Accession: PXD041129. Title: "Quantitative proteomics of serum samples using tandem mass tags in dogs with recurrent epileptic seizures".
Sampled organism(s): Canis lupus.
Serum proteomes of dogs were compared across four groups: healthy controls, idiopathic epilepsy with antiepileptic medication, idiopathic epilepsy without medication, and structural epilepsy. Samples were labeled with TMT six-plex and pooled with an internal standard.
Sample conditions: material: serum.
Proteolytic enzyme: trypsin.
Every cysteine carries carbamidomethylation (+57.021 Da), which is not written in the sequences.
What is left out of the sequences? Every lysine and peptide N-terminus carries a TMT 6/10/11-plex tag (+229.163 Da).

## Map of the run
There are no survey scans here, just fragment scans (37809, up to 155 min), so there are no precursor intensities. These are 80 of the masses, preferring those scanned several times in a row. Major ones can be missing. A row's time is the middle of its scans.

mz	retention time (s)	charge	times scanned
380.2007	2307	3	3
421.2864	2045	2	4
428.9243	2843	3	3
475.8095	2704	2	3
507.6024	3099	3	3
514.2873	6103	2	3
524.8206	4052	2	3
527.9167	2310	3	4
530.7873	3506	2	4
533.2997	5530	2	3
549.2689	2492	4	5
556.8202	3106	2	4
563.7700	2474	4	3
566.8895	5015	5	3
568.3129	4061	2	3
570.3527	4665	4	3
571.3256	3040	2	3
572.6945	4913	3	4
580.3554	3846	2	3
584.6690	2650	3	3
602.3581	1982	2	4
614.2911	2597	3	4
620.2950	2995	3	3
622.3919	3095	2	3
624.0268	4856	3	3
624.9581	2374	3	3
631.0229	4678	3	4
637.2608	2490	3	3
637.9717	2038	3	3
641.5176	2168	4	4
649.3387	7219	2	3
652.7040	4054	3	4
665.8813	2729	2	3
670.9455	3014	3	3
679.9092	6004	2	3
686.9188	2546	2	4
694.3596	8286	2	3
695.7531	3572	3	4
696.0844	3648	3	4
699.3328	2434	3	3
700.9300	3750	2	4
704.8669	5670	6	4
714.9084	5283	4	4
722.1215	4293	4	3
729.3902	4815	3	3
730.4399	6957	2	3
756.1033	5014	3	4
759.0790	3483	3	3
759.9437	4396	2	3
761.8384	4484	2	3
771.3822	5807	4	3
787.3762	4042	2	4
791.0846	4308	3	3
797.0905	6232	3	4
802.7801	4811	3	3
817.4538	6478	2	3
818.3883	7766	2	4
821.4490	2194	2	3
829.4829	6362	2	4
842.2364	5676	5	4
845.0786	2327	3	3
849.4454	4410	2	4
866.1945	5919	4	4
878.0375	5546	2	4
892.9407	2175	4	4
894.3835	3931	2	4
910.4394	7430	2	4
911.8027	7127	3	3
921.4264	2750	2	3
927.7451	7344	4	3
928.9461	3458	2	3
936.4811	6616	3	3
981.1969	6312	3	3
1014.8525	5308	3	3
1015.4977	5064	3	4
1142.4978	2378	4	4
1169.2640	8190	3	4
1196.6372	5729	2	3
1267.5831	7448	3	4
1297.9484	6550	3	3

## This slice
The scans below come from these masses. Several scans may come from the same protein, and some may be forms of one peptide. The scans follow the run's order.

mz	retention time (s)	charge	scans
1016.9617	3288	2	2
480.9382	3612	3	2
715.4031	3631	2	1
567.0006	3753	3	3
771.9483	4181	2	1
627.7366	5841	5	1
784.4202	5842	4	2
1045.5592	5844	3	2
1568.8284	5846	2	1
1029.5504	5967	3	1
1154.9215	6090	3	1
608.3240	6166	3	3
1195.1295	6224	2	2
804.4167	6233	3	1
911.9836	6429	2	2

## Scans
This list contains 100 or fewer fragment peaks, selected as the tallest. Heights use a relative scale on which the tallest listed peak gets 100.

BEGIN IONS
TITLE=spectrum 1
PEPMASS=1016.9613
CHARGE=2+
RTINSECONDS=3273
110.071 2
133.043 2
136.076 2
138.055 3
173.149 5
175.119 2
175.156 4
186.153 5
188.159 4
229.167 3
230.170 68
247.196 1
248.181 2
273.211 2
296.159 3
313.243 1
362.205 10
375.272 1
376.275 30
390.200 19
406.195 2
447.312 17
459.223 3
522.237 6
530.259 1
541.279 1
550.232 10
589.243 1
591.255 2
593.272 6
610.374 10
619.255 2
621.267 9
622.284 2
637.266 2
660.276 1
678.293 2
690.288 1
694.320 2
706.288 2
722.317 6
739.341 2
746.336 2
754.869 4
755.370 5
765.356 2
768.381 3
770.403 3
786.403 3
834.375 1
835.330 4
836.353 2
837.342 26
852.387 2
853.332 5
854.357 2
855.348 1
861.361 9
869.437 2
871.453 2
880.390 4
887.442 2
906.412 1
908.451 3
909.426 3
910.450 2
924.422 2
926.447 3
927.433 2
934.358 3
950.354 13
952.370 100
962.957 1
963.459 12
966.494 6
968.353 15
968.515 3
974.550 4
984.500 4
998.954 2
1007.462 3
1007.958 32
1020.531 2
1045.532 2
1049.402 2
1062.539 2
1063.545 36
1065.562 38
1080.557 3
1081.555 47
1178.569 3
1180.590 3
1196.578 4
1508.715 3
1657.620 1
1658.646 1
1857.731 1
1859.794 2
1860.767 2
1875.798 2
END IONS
Rank 1: CCATDDPP[Oxidation]TCYAK (prob. 70%)
Protein: Albumin (ALB, P49822), if the peptide is right
Ion assignments:
  952.37 b6
  230.17 tag ion
  1081.56 y7
  1063.55 y7-H2O
  1007.96 p-H2O²⁺
  376.28 y1
  837.34 b5
  390.20 b1
  447.31 y2
  550.23 b2
  362.21 a1
  610.37 y3
  621.27 b3
  522.24 a2
  722.32 b4
  593.27 a3
  966.49 y6-H2O
  984.50 y6
  1196.58 y8
  934.36 b6-H2O
  1178.57 y8-H2O
  770.40 y4
  694.32 a4
  136.08 Y immonium
  871.45 y5
  133.04 C(cam) immonium
  706.29 int. PP[Oxidation]TCYA
  541.28 y7²⁺

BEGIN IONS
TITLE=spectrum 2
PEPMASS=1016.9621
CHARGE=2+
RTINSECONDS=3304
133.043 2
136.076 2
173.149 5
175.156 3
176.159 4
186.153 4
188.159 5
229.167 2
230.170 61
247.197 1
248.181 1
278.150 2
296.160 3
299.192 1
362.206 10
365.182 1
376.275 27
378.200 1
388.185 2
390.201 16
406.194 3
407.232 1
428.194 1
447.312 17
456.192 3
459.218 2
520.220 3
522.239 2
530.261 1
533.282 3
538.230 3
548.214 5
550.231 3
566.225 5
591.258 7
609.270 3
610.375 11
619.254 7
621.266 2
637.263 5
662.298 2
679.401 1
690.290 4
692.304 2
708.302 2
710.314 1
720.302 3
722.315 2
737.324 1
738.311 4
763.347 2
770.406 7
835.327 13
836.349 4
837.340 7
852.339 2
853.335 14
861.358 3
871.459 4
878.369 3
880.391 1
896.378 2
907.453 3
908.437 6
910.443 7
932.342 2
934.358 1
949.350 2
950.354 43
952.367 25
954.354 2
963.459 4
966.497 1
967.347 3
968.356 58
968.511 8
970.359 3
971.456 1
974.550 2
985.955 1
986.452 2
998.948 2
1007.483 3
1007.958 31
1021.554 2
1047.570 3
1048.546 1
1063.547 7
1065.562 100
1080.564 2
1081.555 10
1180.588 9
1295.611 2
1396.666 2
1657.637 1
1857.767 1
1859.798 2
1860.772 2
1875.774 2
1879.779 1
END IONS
Rank 1: no confident match

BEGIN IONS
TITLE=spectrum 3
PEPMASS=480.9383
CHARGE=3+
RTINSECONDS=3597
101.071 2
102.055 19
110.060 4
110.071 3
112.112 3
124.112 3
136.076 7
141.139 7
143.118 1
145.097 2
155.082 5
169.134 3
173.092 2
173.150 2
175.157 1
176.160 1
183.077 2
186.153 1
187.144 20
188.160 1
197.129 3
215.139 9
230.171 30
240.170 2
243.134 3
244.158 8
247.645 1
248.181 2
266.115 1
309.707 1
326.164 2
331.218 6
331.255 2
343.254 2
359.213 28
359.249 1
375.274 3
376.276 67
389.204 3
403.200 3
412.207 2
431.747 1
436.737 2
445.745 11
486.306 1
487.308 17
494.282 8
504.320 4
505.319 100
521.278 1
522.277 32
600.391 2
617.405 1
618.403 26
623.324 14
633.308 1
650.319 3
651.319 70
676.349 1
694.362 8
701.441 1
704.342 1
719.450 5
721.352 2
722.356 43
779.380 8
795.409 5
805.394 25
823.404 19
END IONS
Rank 1: EYEATLEK (prob. 99%)
Protein: Albumin (ALB, P49822)
Ion assignments:
  505.32 y2
  651.32 b3
  376.28 y1
  722.36 b4
  522.28 b2
  230.17 tag ion
  359.21 b1
  618.40 y3
  805.39 b5-H2O
  187.14 int. TL-CO
  823.40 b5
  102.06 E immonium
  487.31 y2-H2O
  623.32 a3
  215.14 int. TL
  244.16 y2-H2O²⁺
  694.36 a4
  494.28 a2
  136.08 Y immonium
  331.22 a1
  719.45 y4
  795.41 a5
  155.08 int. AT-H2O
  197.13 int. TL-H2O
  243.13 int. LE
  173.09 int. AT
  145.10 int. AT-CO
  600.39 y3-H2O
  704.34 b4-H2O
  309.71 y3²⁺
  633.31 b3-H2O
  701.44 y4-H2O
  359.25 y1-NH3

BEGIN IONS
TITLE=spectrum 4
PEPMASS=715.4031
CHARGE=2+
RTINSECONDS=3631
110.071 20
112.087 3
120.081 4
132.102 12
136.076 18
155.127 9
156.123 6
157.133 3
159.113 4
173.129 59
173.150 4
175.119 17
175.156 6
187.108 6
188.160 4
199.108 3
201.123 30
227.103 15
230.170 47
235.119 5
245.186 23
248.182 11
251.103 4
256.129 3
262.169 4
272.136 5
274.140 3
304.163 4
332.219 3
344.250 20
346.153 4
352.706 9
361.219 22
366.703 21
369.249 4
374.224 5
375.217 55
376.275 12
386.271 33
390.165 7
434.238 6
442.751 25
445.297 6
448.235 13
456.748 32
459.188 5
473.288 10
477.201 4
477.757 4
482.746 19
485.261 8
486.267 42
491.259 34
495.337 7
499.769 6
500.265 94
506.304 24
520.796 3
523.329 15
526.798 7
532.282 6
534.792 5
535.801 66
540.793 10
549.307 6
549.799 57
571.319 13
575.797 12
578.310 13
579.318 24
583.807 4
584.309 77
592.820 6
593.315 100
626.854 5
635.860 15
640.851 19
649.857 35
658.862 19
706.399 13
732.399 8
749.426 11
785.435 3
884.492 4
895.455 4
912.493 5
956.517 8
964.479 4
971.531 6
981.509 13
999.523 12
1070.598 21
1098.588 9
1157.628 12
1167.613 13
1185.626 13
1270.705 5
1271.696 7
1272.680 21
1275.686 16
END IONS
Rank 1: RHPEYSVSLL (prob. 99%)
Protein: Albumin (ALB, P49822)
Ion assignments:
  593.32 b8²⁺
  500.27 b6²⁺
  584.31 b8-H2O²⁺
  173.13 int. SL-CO
  549.80 b7²⁺
  230.17 tag ion
  649.86 b9²⁺
  491.26 b6-H2O²⁺
  386.27 b1
  456.75 b5²⁺
  201.12 int. SL
  506.30 b2-NH3
  245.19 y2
  1070.60 a7
  110.07 H immonium
  640.85 b9-H2O²⁺
  136.08 Y immonium
  523.33 b2
  227.10 int. PE
  1167.61 b8-H2O
  1185.63 b8
  448.24 b5-NH3²⁺
  706.40 p-H2O²⁺
  981.51 b6-H2O
  999.52 b6
  132.10 y1
  1157.63 a8
  749.43 b4
  540.79 b7-H2O²⁺
  1098.59 b7
  732.40 b4-NH3
  390.17 int. PEY
  495.34 a2
  971.53 a6
  187.11 int. SV
  235.12 int. HP
  912.49 b5
  159.11 int. SV-CO
  477.20 int. PEYS
  895.46 b5-NH3
  251.10 int. YS
  884.49 a5
  332.22 y3
  274.14 int. SVS
  256.13 int. SVS-H2O
  112.09 R-NH3 immonium
  199.11 int. PE-CO

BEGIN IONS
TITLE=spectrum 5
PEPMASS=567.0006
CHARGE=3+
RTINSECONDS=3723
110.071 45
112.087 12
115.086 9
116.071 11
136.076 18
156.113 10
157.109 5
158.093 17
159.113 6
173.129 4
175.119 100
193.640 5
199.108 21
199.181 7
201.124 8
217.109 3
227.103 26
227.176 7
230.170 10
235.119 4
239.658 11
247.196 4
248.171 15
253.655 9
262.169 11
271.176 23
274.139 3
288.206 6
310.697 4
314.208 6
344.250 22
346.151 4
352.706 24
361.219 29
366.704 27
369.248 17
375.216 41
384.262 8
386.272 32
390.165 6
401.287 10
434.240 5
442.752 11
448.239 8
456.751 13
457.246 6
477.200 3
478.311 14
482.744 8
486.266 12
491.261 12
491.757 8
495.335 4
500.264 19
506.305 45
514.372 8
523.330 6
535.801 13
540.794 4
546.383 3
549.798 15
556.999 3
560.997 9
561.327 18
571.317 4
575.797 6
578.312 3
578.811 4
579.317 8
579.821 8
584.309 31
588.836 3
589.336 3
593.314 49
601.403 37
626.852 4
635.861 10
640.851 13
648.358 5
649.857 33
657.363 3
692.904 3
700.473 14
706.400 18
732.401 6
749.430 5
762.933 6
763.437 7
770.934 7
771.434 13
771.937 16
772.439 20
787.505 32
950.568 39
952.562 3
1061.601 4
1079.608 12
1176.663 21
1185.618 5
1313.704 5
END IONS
Relative to scan 4, this peptide measures about 269.19 Da heavier. Shared peaks include that scan's b2, b4, b5²⁺, b6²⁺, b7²⁺, b8, b8²⁺ and b9²⁺. Shifted by that mass: that scan's y1 to 401.29 (y3 here), y2 to 514.37 (y4 here), y3 to 601.40 (y5 here).
Rank 1: RHPEYSVSLLLR (prob. 99%)
Protein: Albumin (ALB, P49822)
Ion assignments:
  175.12 y1
  593.31 b8²⁺
  506.31 b2-NH3
  110.07 H immonium
  375.22 b4²⁺
  950.57 y8
  601.40 y5
  649.86 b9²⁺
  787.51 y7
  386.27 b1
  584.31 b8-H2O²⁺
  366.70 b4-NH3²⁺
  227.10 int. PE
  271.18 y2-NH3
  199.11 int. PE-CO
  1176.66 y10
  500.26 b6²⁺
  706.40 b10²⁺
  136.08 Y immonium
  561.33 p-NH3³⁺
  158.09 y1-NH3
  549.80 b7²⁺
  700.47 y6
  640.85 b9-H2O²⁺
  456.75 b5²⁺
  1079.61 y9
  491.26 b6-H2O²⁺
  112.09 R-NH3 immonium
  262.17 b2²⁺
  230.17 tag ion
  401.29 y3
  561.00 p-H2O³⁺
  253.66 b2-NH3²⁺
  514.37 y4
  201.12 int. SL
  384.26 y3-NH3
  491.76 b6-NH3²⁺
  448.24 b5-NH3²⁺
  227.18 int. LL
  763.44 b11²⁺+i
  199.18 int. LL-CO
  314.21 int. SLL
  288.21 y2
  523.33 b2
  390.17 int. PEY
  762.93 b11²⁺
  732.40 b4-NH3
  193.64 b1²⁺
  749.43 b4
  648.36 y11-H2O²⁺
  1185.62 b8
  157.11 y1-H2O
  310.70 b3²⁺
  173.13 int. SL-CO
  235.12 int. HP
  540.79 b7-H2O²⁺
  1061.60 y9-H2O
  495.34 a2
  274.14 int. SVS
  589.34 y10²⁺+i
  588.84 y10²⁺
  477.20 int. PEYS
  657.36 y11²⁺

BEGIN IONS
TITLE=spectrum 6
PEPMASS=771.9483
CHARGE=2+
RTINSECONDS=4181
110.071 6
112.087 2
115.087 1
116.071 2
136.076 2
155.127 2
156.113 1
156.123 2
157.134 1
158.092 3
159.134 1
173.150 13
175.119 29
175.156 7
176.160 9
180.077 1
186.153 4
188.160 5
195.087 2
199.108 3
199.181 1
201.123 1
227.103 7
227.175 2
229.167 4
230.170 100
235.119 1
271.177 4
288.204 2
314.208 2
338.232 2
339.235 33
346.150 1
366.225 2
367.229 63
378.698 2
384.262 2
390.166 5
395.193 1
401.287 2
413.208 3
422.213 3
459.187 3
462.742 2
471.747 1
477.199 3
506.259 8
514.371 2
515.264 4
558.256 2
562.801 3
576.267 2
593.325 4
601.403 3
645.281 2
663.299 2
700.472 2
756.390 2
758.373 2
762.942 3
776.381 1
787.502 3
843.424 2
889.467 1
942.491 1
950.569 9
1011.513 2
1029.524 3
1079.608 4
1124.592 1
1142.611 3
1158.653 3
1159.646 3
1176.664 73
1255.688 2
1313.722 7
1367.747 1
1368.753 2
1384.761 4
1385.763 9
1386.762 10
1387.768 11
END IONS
Against scan 5, this peptide measures about 156.10 Da lighter. Recurring here: scan 5's y3, y4, y5, y6, y7, y8, y9 and y10. Shifted by that mass, divided by the ion's charge: that scan's b2 to 367.23 (b1 here), b4 to 593.33 (b3 here), b6²⁺ to 422.21 (b5²⁺ here), b7²⁺ to 471.75 (b6²⁺ here), b8 to 1029.52 (b7 here).
Rank 1: HPEYSVSLLLR (prob. 99%)
Protein: Albumin (ALB, P49822)
Ion assignments:
  230.17 tag ion
  1176.66 y10
  367.23 b1
  339.24 a1
  175.12 y1
  950.57 y8
  506.26 b7-H2O²⁺
  227.10 int. PE
  110.07 H immonium
  390.17 int. PEY
  515.26 b7²⁺
  271.18 y2-NH3
  593.33 b3
  1079.61 y9
  158.09 y1-NH3
  477.20 int. PEYS
  1029.52 b7
  787.50 y7
  422.21 b5²⁺
  1159.65 y10-NH3
  1158.65 y10-H2O
  413.21 b5-H2O²⁺
  1142.61 b8
  199.11 int. PE-CO
  601.40 y5
  562.80 b8-H2O²⁺
  762.94 p-H2O²⁺
  112.09 R-NH3 immonium
  1255.69 b9
  288.20 y2
  136.08 Y immonium
  384.26 y3-NH3
  401.29 y3
  756.39 b4
  843.42 b5
  1011.51 b7-H2O
  663.30 int. PEYSVS
  227.18 int. LL
  514.37 y4
  700.47 y6
  314.21 int. SLL
  462.74 b6-H2O²⁺
  576.27 int. PEYSV
  199.18 int. LL-CO
  942.49 b6
  1124.59 b8-H2O
  201.12 int. SL
  471.75 b6²⁺

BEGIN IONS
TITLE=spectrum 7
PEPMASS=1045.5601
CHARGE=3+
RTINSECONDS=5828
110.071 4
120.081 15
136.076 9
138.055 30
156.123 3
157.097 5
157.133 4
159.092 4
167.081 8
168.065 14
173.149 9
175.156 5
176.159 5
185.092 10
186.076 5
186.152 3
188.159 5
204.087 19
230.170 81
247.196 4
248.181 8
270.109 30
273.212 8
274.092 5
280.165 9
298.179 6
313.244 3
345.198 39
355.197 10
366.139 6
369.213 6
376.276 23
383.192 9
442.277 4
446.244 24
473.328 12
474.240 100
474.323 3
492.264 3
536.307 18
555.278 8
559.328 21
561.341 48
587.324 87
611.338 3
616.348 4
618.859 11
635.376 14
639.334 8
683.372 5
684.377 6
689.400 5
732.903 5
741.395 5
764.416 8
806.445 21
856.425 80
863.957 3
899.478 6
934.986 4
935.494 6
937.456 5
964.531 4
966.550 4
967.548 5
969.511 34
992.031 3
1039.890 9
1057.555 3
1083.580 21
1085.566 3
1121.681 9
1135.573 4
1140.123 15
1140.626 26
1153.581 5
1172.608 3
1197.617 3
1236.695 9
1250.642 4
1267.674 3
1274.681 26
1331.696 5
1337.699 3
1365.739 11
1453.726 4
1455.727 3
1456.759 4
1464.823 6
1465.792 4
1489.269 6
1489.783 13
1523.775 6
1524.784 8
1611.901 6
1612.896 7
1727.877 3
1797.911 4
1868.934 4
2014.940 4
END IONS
Rank 1: DELPGDLPSLAADFVEDKEVCK (prob. 99%)
Protein: Albumin (ALB, P49822)
Ion assignments:
  474.24 b2
  587.32 b3
  230.17 tag ion
  856.43 b6
  561.34 y5²⁺
  345.20 b1
  969.51 b7
  270.11 int. PGD
  1140.63 y16²⁺+i
  1274.68 y19²⁺
  446.24 a2
  376.28 y1
  806.45 y9²⁺
  559.33 a3
  1083.58 y15²⁺
  536.31 y2
  1140.12 y16²⁺
  120.08 F immonium
  635.38 y3
  1365.74 y7
  618.86 y6²⁺
  185.09 int. PS
  1236.70 y6
  383.19 int. LPGD
  280.17 int. LPS-H2O
  1121.68 y5
  1039.89 p-NH3³⁺
  764.42 y4
  1524.78 b13+i
  167.08 int. PS-H2O
  555.28 int. PSLAAD
  1612.90 y9+i
  1464.82 y8
  1523.78 b13
  369.21 int. PSLA
  935.49 y12²⁺+i
  899.48 y11²⁺
  684.38 b4
  1611.90 y9
  298.18 int. LPS
  732.90 y8²⁺
  1153.58 b9
  157.10 int. PS-CO
  683.37 y7²⁺
  741.40 b5
  1135.57 b9-H2O
  934.99 y12²⁺
  1250.64 b19²⁺
  863.96 y10²⁺
  1337.70 b11
  1197.62 y17²⁺

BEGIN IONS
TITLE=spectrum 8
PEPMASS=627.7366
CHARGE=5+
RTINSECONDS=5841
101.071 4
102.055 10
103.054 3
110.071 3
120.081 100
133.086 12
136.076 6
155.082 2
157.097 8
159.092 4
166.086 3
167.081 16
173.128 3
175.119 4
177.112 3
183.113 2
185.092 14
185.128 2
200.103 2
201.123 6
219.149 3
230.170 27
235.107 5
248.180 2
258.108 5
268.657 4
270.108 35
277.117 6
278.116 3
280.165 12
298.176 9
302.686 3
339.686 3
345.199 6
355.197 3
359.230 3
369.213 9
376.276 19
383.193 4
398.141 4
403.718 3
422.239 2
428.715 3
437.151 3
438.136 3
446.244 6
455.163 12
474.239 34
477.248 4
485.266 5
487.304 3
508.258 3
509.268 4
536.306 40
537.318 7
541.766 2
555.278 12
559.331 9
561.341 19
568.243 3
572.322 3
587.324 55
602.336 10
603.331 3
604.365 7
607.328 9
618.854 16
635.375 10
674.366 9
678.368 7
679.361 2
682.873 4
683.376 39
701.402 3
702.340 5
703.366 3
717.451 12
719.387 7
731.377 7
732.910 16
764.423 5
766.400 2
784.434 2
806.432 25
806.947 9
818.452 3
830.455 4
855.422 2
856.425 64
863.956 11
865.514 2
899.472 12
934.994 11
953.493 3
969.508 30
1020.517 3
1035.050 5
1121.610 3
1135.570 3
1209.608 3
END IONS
The same neutral mass as scan 7, at another charge and at about the same time. The peaks in common include scan 7's y4, y5²⁺, y6²⁺, y7²⁺, y8²⁺, y10²⁺, y11²⁺ and y12²⁺.
Rank 1: DELPGDLPSLAADFVEDKEVCK (prob. 99%)
Protein: Albumin (ALB, P49822)
Ion assignments:
  120.08 F immonium
  856.43 b6
  587.32 b3
  536.31 y2
  683.38 y7²⁺
  270.11 int. PGD
  474.24 b2
  969.51 b7
  230.17 tag ion
  376.28 y1
  561.34 y5²⁺
  618.85 y6²⁺
  167.08 int. PS-H2O
  732.91 y8²⁺
  185.09 int. PS
  280.17 int. LPS-H2O
  555.28 int. PSLAAD
  899.47 y11²⁺
  863.96 y10²⁺
  934.99 y12²⁺
  102.06 E immonium
  635.38 y3
  602.34 int. EDK
  369.21 int. PSLA
  674.37 y7-H2O²⁺
  298.18 int. LPS
  559.33 a3
  157.10 int. PS-CO
  731.38 int. EDKE
  345.20 b1
  201.12 int. SL
  446.24 a2
  764.42 y4
  258.11 int. AAD
  1035.05 y14²⁺
  383.19 int. LPGD
  268.66 y2²⁺
  173.13 int. SL-CO
  487.30 int. KE
  701.40 int. VEDK
  185.13 int. LA
  155.08 int. PG
  183.11 int. SL-H2O

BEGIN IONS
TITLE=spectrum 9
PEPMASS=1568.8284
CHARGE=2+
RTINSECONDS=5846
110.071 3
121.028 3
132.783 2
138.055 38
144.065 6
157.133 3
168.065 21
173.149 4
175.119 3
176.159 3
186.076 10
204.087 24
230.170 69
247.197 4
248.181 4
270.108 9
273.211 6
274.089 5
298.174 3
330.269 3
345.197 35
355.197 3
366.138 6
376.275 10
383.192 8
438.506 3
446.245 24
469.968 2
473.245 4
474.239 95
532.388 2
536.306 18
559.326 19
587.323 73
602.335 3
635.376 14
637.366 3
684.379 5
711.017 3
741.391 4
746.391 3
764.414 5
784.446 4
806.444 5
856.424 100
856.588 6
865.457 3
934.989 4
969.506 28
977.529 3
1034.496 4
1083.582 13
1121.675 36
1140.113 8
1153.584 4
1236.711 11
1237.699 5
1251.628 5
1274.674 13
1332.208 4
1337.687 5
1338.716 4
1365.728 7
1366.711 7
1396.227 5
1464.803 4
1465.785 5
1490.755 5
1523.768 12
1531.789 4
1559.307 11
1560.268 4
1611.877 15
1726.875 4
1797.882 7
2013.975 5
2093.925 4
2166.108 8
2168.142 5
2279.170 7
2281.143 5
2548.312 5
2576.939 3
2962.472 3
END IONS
Rank 1: DELPGDLPSLAADFVEDKEVCK as its M+2 isotope (prob. 99%)
Protein: Albumin (ALB, P49822)
Ion assignments:
  856.42 b6
  474.24 b2
  587.32 b3
  230.17 tag ion
  1121.68 y5
  345.20 b1
  969.51 b7
  446.25 a2
  559.33 a3
  536.31 y2
  1611.88 y9
  635.38 y3
  1274.67 y19²⁺
  1083.58 y15²⁺
  1523.77 b13
  1236.71 y6
  1559.31 p-NH3²⁺
  376.28 y1
  270.11 int. PGD
  2166.11 y15
  383.19 int. LPGD
  1140.11 y16²⁺
  1365.73 y7
  2013.98 b17
  684.38 b4
  2548.31 y19
  764.41 y4
  934.99 y12²⁺
  741.39 b5
  1726.88 y10
  1464.80 y8
  1153.58 b9
  602.34 int. EDK
  298.17 int. LPS

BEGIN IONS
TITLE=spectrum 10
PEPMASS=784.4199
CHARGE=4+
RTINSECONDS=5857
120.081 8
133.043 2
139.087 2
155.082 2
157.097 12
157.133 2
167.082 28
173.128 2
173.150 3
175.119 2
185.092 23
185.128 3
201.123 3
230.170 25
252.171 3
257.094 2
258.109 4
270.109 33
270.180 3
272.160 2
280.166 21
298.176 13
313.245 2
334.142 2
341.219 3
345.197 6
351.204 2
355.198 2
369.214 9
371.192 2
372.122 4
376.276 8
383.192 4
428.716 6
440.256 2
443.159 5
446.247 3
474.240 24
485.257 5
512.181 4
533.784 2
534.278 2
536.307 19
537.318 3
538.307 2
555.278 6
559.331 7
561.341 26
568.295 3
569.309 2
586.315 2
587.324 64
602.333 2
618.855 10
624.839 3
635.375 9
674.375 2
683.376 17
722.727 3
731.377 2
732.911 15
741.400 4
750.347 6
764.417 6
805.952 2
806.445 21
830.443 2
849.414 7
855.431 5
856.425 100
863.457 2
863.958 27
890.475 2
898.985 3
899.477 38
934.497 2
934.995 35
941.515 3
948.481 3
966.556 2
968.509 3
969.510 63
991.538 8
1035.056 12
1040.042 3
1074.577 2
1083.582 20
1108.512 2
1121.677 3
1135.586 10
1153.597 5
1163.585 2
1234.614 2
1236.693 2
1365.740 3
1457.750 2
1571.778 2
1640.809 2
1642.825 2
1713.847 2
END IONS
Same neutral mass as scan 8, in a different charge state and at about the same time. Shared peaks include scan 8's y5²⁺, y6²⁺, y7²⁺, y8²⁺, y10²⁺, y11²⁺, y12²⁺ and y14²⁺.
Rank 1: DELPGDLPSLAADFVEDKEVCK (prob. 99%)
Protein: Albumin (ALB, P49822)
Ion assignments:
  856.43 b6
  587.32 b3
  969.51 b7
  899.48 y11²⁺
  935.00 y12²⁺
  270.11 int. PGD
  167.08 int. PS-H2O
  863.96 y10²⁺
  561.34 y5²⁺
  230.17 tag ion
  474.24 b2
  185.09 int. PS
  806.45 y9²⁺
  280.17 int. LPS-H2O
  1083.58 y15²⁺
  536.31 y2
  683.38 y7²⁺
  732.91 y8²⁺
  298.18 int. LPS
  157.10 int. PS-CO
  1035.06 y14²⁺
  618.86 y6²⁺
  1135.59 b9-H2O
  635.38 y3
  369.21 int. PSLA
  991.54 y13²⁺
  120.08 F immonium
  376.28 y1
  559.33 a3
  345.20 b1
  764.42 y4
  555.28 int. PSLAAD
  1153.60 b9
  383.19 int. LPGD
  258.11 int. AAD
  741.40 b5
  722.73 y15³⁺
  201.12 int. SL
  941.52 a7
  1121.68 y5
  185.13 int. LA
  446.25 a2
  1365.74 y7
  602.33 int. EDK
  157.13 int. LA-CO
  674.38 y7-H2O²⁺
  173.13 int. SL-CO
  1074.58 y15-H2O²⁺
  133.04 C(cam) immonium
  890.48 y11-H2O²⁺
  731.38 int. EDKE
  1236.69 y6
  334.14 int. ADF
  155.08 int. PG
  569.31 b3-H2O
  371.19 int. LAAD
  272.16 int. SLA

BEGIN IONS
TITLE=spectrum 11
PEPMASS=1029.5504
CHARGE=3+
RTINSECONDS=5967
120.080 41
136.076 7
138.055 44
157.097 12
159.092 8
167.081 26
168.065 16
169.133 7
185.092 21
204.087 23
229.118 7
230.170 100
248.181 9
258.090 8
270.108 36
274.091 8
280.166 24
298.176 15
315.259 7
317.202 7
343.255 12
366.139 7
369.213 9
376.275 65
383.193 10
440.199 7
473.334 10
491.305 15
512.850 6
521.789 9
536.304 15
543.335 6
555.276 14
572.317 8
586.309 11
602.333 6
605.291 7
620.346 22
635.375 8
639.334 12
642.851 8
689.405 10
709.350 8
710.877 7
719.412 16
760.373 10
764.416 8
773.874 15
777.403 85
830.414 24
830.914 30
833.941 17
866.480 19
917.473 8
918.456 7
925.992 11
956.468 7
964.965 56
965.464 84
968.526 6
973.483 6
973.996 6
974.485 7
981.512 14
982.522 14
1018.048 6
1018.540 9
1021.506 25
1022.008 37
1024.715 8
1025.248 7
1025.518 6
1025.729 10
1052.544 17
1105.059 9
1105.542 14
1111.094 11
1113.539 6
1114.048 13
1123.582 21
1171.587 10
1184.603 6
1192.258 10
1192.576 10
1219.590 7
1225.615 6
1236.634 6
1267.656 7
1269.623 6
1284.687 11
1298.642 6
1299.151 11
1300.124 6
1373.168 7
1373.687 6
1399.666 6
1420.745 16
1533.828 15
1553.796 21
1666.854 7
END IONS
Rank 1: LAEVERDELPGDLPSLAADFVEDK (prob. 99%)
Protein: Albumin (ALB, P49822)
Ion assignments:
  230.17 tag ion
  777.40 b12²⁺
  376.28 y1
  120.08 F immonium
  270.11 int. PGD
  280.17 int. LPS-H2O
  620.35 y3
  1553.80 b12
  1123.58 y8
  866.48 y5
  833.94 b13²⁺
  1052.54 y7
  719.41 y4
  1420.75 y11
  1533.83 y12
  298.18 int. LPS
  491.31 y2
  982.52 b16²⁺
  981.51 y6
  555.28 int. PSLAAD
  343.26 b1
  586.31 b8²⁺
  1111.09 b19²⁺
  925.99 b15²⁺
  1284.69 b9
  383.19 int. LPGD
  369.21 int. PSLA
  521.79 b7²⁺
  642.85 b9²⁺
  917.47 b15-NH3²⁺
  1267.66 b9-NH3
  710.88 y11²⁺
  315.26 a1
  1666.85 b13
  1225.62 b21-NH3²⁺
  602.33 y3-H2O
  543.34 b3
  1018.05 b17²⁺
  1184.60 b20²⁺

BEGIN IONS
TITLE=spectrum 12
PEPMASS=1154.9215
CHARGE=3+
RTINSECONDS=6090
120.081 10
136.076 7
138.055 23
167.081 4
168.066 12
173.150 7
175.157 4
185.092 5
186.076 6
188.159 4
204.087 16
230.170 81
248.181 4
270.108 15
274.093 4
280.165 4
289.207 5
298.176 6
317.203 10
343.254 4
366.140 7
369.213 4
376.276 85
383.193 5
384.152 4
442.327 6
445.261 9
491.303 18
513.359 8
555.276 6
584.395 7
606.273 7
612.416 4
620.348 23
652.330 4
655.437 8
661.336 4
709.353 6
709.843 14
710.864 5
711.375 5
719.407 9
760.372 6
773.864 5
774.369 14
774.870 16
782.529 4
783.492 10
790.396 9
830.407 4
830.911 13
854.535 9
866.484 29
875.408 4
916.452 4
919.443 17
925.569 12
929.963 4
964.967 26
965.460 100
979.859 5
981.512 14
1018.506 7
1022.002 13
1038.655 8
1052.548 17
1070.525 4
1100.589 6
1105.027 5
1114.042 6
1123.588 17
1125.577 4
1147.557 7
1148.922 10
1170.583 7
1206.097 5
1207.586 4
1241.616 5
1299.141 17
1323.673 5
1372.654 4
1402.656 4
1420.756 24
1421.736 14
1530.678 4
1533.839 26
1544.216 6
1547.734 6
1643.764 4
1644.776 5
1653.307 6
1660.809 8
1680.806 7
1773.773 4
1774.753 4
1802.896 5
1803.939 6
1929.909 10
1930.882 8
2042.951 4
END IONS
Relative to scan 11, this peptide measures about 376.11 Da heavier. Recurring here: that scan's y3, y4, y5, y6, y7, y8, y11 and y12. Moved by the same mass, divided by the ion's charge: scan 11's b3 to 919.44 (b6 here), b7²⁺ to 709.84 (b10²⁺ here), b8²⁺ to 774.37 (b11²⁺ here), b9 to 1660.81 (b12 here), b9²⁺ to 830.91 (b12²⁺ here).
Rank 1: SQ[Deamidated]CLAEVERDELPGDLPSLAADFVEDK (prob. 95%)
Protein: Albumin (ALB, P49822)
Ion assignments:
  965.46 b15²⁺
  376.28 y1
  230.17 tag ion
  866.48 y5
  1533.84 y12
  1420.76 y11
  620.35 y3
  491.30 y2
  919.44 b6
  1299.14 b22²⁺
  1052.55 y7
  1123.59 y8
  774.87 b11²⁺+i
  270.11 int. PGD
  774.37 b11²⁺
  981.51 y6
  709.84 b10²⁺
  830.91 b12²⁺
  1022.00 b16²⁺
  1929.91 b15
  317.20 b1
  120.08 F immonium
  1148.92 p-H2O³⁺
  790.40 b5
  719.41 y4
  1660.81 b12
  1147.56 b8
  1170.58 b19²⁺
  1018.51 b7
  606.27 b3
  1114.04 b18²⁺
  1547.73 b11
  298.18 int. LPS
  555.28 int. PSLAAD
  185.09 int. PS
  1206.10 b20²⁺
  383.19 int. LPGD
  1105.03 b18-H2O²⁺
  1644.78 b12-NH3+i
  289.21 a1
  1241.62 b21²⁺
  167.08 int. PS-H2O
  652.33 b9²⁺
  1070.53 b17²⁺
  1643.76 b12-NH3
  1372.65 b23²⁺
  1530.68 b11-NH3
  369.21 int. PSLA
  280.17 int. LPS-H2O

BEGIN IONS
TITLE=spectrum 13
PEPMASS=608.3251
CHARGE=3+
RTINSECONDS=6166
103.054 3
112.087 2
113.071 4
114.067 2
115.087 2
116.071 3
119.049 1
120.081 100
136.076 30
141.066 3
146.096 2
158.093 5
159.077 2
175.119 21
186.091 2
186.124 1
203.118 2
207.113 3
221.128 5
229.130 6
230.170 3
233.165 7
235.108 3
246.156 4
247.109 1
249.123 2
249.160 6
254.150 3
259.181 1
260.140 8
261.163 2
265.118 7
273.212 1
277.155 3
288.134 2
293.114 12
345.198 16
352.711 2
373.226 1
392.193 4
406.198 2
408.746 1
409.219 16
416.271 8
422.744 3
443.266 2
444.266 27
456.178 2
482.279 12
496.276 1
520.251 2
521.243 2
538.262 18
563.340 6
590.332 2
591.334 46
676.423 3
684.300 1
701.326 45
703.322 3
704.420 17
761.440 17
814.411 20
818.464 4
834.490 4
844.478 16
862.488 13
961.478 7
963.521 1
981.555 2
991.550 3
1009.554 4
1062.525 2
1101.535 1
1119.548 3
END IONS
Rank 1: DVFLGTFLYEYAR (prob. 99%)
Protein: Albumin (ALB, P49822)
Ion assignments:
  120.08 F immonium
  591.33 b3
  701.33 y5
  136.08 Y immonium
  444.27 b2
  175.12 y1
  814.41 y6
  538.26 y4
  761.44 b5
  704.42 b4
  844.48 b6-H2O
  345.20 b1
  409.22 y3
  862.49 b6
  293.11 int. YE
  416.27 a2
  961.48 y7
  265.12 int. YE-CO
  563.34 a3
  229.13 y2-NH3
  249.16 int. LY-CO
  158.09 y1-NH3
  221.13 int. TF-CO
  392.19 y3-NH3
  834.49 a6
  246.16 y2
  1009.55 b7
  230.17 tag ion
  277.16 int. LY
  991.55 b7-H2O
  235.11 int. YA
  676.42 a4
  141.07 int. GT-H2O
  1119.55 y9
  207.11 int. YA-CO
  249.12 int. TF
  520.25 y4-H2O
  456.18 int. YEY
  406.20 int. LYE
  981.56 a7
  112.09 R-NH3 immonium
  159.08 int. GT
  1062.53 y8
  1101.54 y9-H2O
  684.30 y5-NH3

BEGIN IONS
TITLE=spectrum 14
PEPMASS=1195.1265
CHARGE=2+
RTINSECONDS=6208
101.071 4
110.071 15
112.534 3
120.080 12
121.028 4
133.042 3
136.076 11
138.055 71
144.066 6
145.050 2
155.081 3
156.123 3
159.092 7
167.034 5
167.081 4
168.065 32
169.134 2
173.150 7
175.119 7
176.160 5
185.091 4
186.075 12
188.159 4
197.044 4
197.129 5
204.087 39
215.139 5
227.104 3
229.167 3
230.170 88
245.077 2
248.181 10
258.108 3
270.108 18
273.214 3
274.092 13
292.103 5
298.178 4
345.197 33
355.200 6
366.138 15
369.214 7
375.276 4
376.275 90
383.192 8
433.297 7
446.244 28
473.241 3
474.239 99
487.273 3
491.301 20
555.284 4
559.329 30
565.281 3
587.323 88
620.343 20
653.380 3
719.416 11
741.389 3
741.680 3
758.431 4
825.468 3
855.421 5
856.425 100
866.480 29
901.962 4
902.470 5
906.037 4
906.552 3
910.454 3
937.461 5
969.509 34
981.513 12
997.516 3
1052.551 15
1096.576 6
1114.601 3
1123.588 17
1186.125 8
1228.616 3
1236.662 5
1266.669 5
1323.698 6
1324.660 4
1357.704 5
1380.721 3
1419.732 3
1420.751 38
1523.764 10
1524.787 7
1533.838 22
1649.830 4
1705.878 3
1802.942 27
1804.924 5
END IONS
Compared with scan 11, the neutral mass is about 697.39 Da lighter. Shared peaks include that scan's y3, y4, y5, y6, y7, y8, y11 and y12.
Rank 1: DELPGDLPSLAADFVEDK (prob. 99%)
Protein: Albumin (ALB, P49822)
Ion assignments:
  856.43 b6
  474.24 b2
  376.28 y1
  587.32 b3
  230.17 tag ion
  1420.75 y11
  969.51 b7
  345.20 b1
  559.33 a3
  866.48 y5
  446.24 a2
  1802.94 y15
  1533.84 y12
  491.30 y2
  620.34 y3
  270.11 int. PGD
  1123.59 y8
  1052.55 y7
  120.08 F immonium
  981.51 y6
  719.42 y4
  1523.76 b13
  383.19 int. LPGD
  1186.13 p-H2O²⁺
  369.21 int. PSLA
  1323.70 y10
  902.47 y15²⁺+i
  1236.66 y9
  1266.67 b10
  167.08 int. PS-H2O
  185.09 int. PS
  901.96 y15²⁺
  298.18 int. LPS
  258.11 int. AAD
  155.08 int. PG
  1705.88 y14
  741.39 b5
  245.08 int. ED

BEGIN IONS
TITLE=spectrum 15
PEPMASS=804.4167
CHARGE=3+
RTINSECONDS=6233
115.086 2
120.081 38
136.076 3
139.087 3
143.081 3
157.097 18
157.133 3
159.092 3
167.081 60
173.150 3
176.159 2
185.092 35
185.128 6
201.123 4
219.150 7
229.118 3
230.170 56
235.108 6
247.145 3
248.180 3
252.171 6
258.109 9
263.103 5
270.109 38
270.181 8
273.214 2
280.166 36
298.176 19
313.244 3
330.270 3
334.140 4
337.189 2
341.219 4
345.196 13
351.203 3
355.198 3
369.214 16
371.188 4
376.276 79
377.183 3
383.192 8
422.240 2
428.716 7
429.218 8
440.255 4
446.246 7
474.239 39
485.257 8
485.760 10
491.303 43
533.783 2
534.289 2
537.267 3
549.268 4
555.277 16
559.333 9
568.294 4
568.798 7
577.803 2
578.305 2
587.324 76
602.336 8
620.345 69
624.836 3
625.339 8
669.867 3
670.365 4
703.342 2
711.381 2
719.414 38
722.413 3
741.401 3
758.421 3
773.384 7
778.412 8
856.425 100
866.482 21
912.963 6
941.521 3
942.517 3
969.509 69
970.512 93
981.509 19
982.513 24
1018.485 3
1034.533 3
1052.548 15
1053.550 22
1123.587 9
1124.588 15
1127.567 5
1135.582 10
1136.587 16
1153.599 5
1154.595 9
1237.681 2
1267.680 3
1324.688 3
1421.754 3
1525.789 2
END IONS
Rank 1: no reliable match

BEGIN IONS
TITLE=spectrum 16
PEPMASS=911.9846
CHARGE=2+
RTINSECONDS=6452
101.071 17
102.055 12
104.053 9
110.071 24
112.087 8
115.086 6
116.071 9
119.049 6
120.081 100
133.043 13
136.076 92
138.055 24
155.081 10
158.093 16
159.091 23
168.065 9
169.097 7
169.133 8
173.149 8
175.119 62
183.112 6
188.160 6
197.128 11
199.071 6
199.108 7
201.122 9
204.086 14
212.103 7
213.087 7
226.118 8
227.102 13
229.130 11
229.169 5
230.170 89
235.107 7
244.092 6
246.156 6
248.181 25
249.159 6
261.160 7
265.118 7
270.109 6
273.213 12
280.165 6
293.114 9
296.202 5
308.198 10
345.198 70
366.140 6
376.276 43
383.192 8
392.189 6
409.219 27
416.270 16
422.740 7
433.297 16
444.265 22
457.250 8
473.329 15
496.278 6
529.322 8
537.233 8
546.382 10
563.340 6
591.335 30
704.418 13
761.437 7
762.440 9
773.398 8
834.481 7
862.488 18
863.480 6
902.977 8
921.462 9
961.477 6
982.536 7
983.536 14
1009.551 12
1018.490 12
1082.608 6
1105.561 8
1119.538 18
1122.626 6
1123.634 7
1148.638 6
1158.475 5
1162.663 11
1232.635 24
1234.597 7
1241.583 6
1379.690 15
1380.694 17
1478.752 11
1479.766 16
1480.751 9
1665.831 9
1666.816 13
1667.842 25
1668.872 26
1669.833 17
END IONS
Same neutral mass as scan 13, at another charge, but 5 min later. Shared peaks include scan 13's b5, b6, b7, y1, y2, y3, y7 and y9.
Rank 1: DVFLGTFLYEYAR (prob. 99%)
Protein: Albumin (ALB, P49822)
Ion assignments:
  120.08 F immonium
  136.08 Y immonium
  230.17 tag ion
  345.20 b1
  175.12 y1
  591.34 b3
  409.22 y3
  1232.64 y10
  444.27 b2
  862.49 b6
  1119.54 y9
  1380.69 y11+i
  158.09 y1-NH3
  1479.77 y12+i
  416.27 a2
  1379.69 y11
  704.42 b4
  102.06 E immonium
  1009.55 b7
  229.13 y2-NH3
  1478.75 y12
  293.11 int. YE
  112.09 R-NH3 immonium
  902.98 p-H2O²⁺
  235.11 int. YA
  1123.63 b8+i
  261.16 int. FL
  265.12 int. YE-CO
  761.44 b5
  246.16 y2
  392.19 y3-NH3
  1122.63 b8
  563.34 a3
  961.48 y7

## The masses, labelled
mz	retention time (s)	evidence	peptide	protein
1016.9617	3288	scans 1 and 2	CCATDDPP[Oxidation]TCYAK (uncertain)	ALB, if the peptide is right
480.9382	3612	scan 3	EYEATLEK	ALB
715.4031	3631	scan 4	RHPEYSVSLL	ALB
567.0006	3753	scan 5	RHPEYSVSLLLR	ALB
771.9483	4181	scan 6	HPEYSVSLLLR	ALB
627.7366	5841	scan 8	DELPGDLPSLAADFVEDKEVCK	ALB
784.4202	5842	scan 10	DELPGDLPSLAADFVEDKEVCK	ALB
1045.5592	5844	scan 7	DELPGDLPSLAADFVEDKEVCK	ALB
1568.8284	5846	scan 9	DELPGDLPSLAADFVEDKEVCK as its M+2 isotope	ALB
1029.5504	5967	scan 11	LAEVERDELPGDLPSLAADFVEDK	ALB
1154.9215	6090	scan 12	SQ[Deamidated]CLAEVERDELPGDLPSLAADFVEDK	ALB
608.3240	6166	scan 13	DVFLGTFLYEYAR	ALB
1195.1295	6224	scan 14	DELPGDLPSLAADFVEDK	ALB
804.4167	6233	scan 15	unlabelled	-
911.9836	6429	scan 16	DVFLGTFLYEYAR	ALB

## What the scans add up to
- Scans 3, 4, 5, 6, 7, 8, 9, 10, 11, 12, 13, 14 and 16: 9 peptides of Albumin (ALB, P49822). These scans cover residues 311-341, 348-372 and 376-383 of its 608 residues. Scan 1 may belong here too.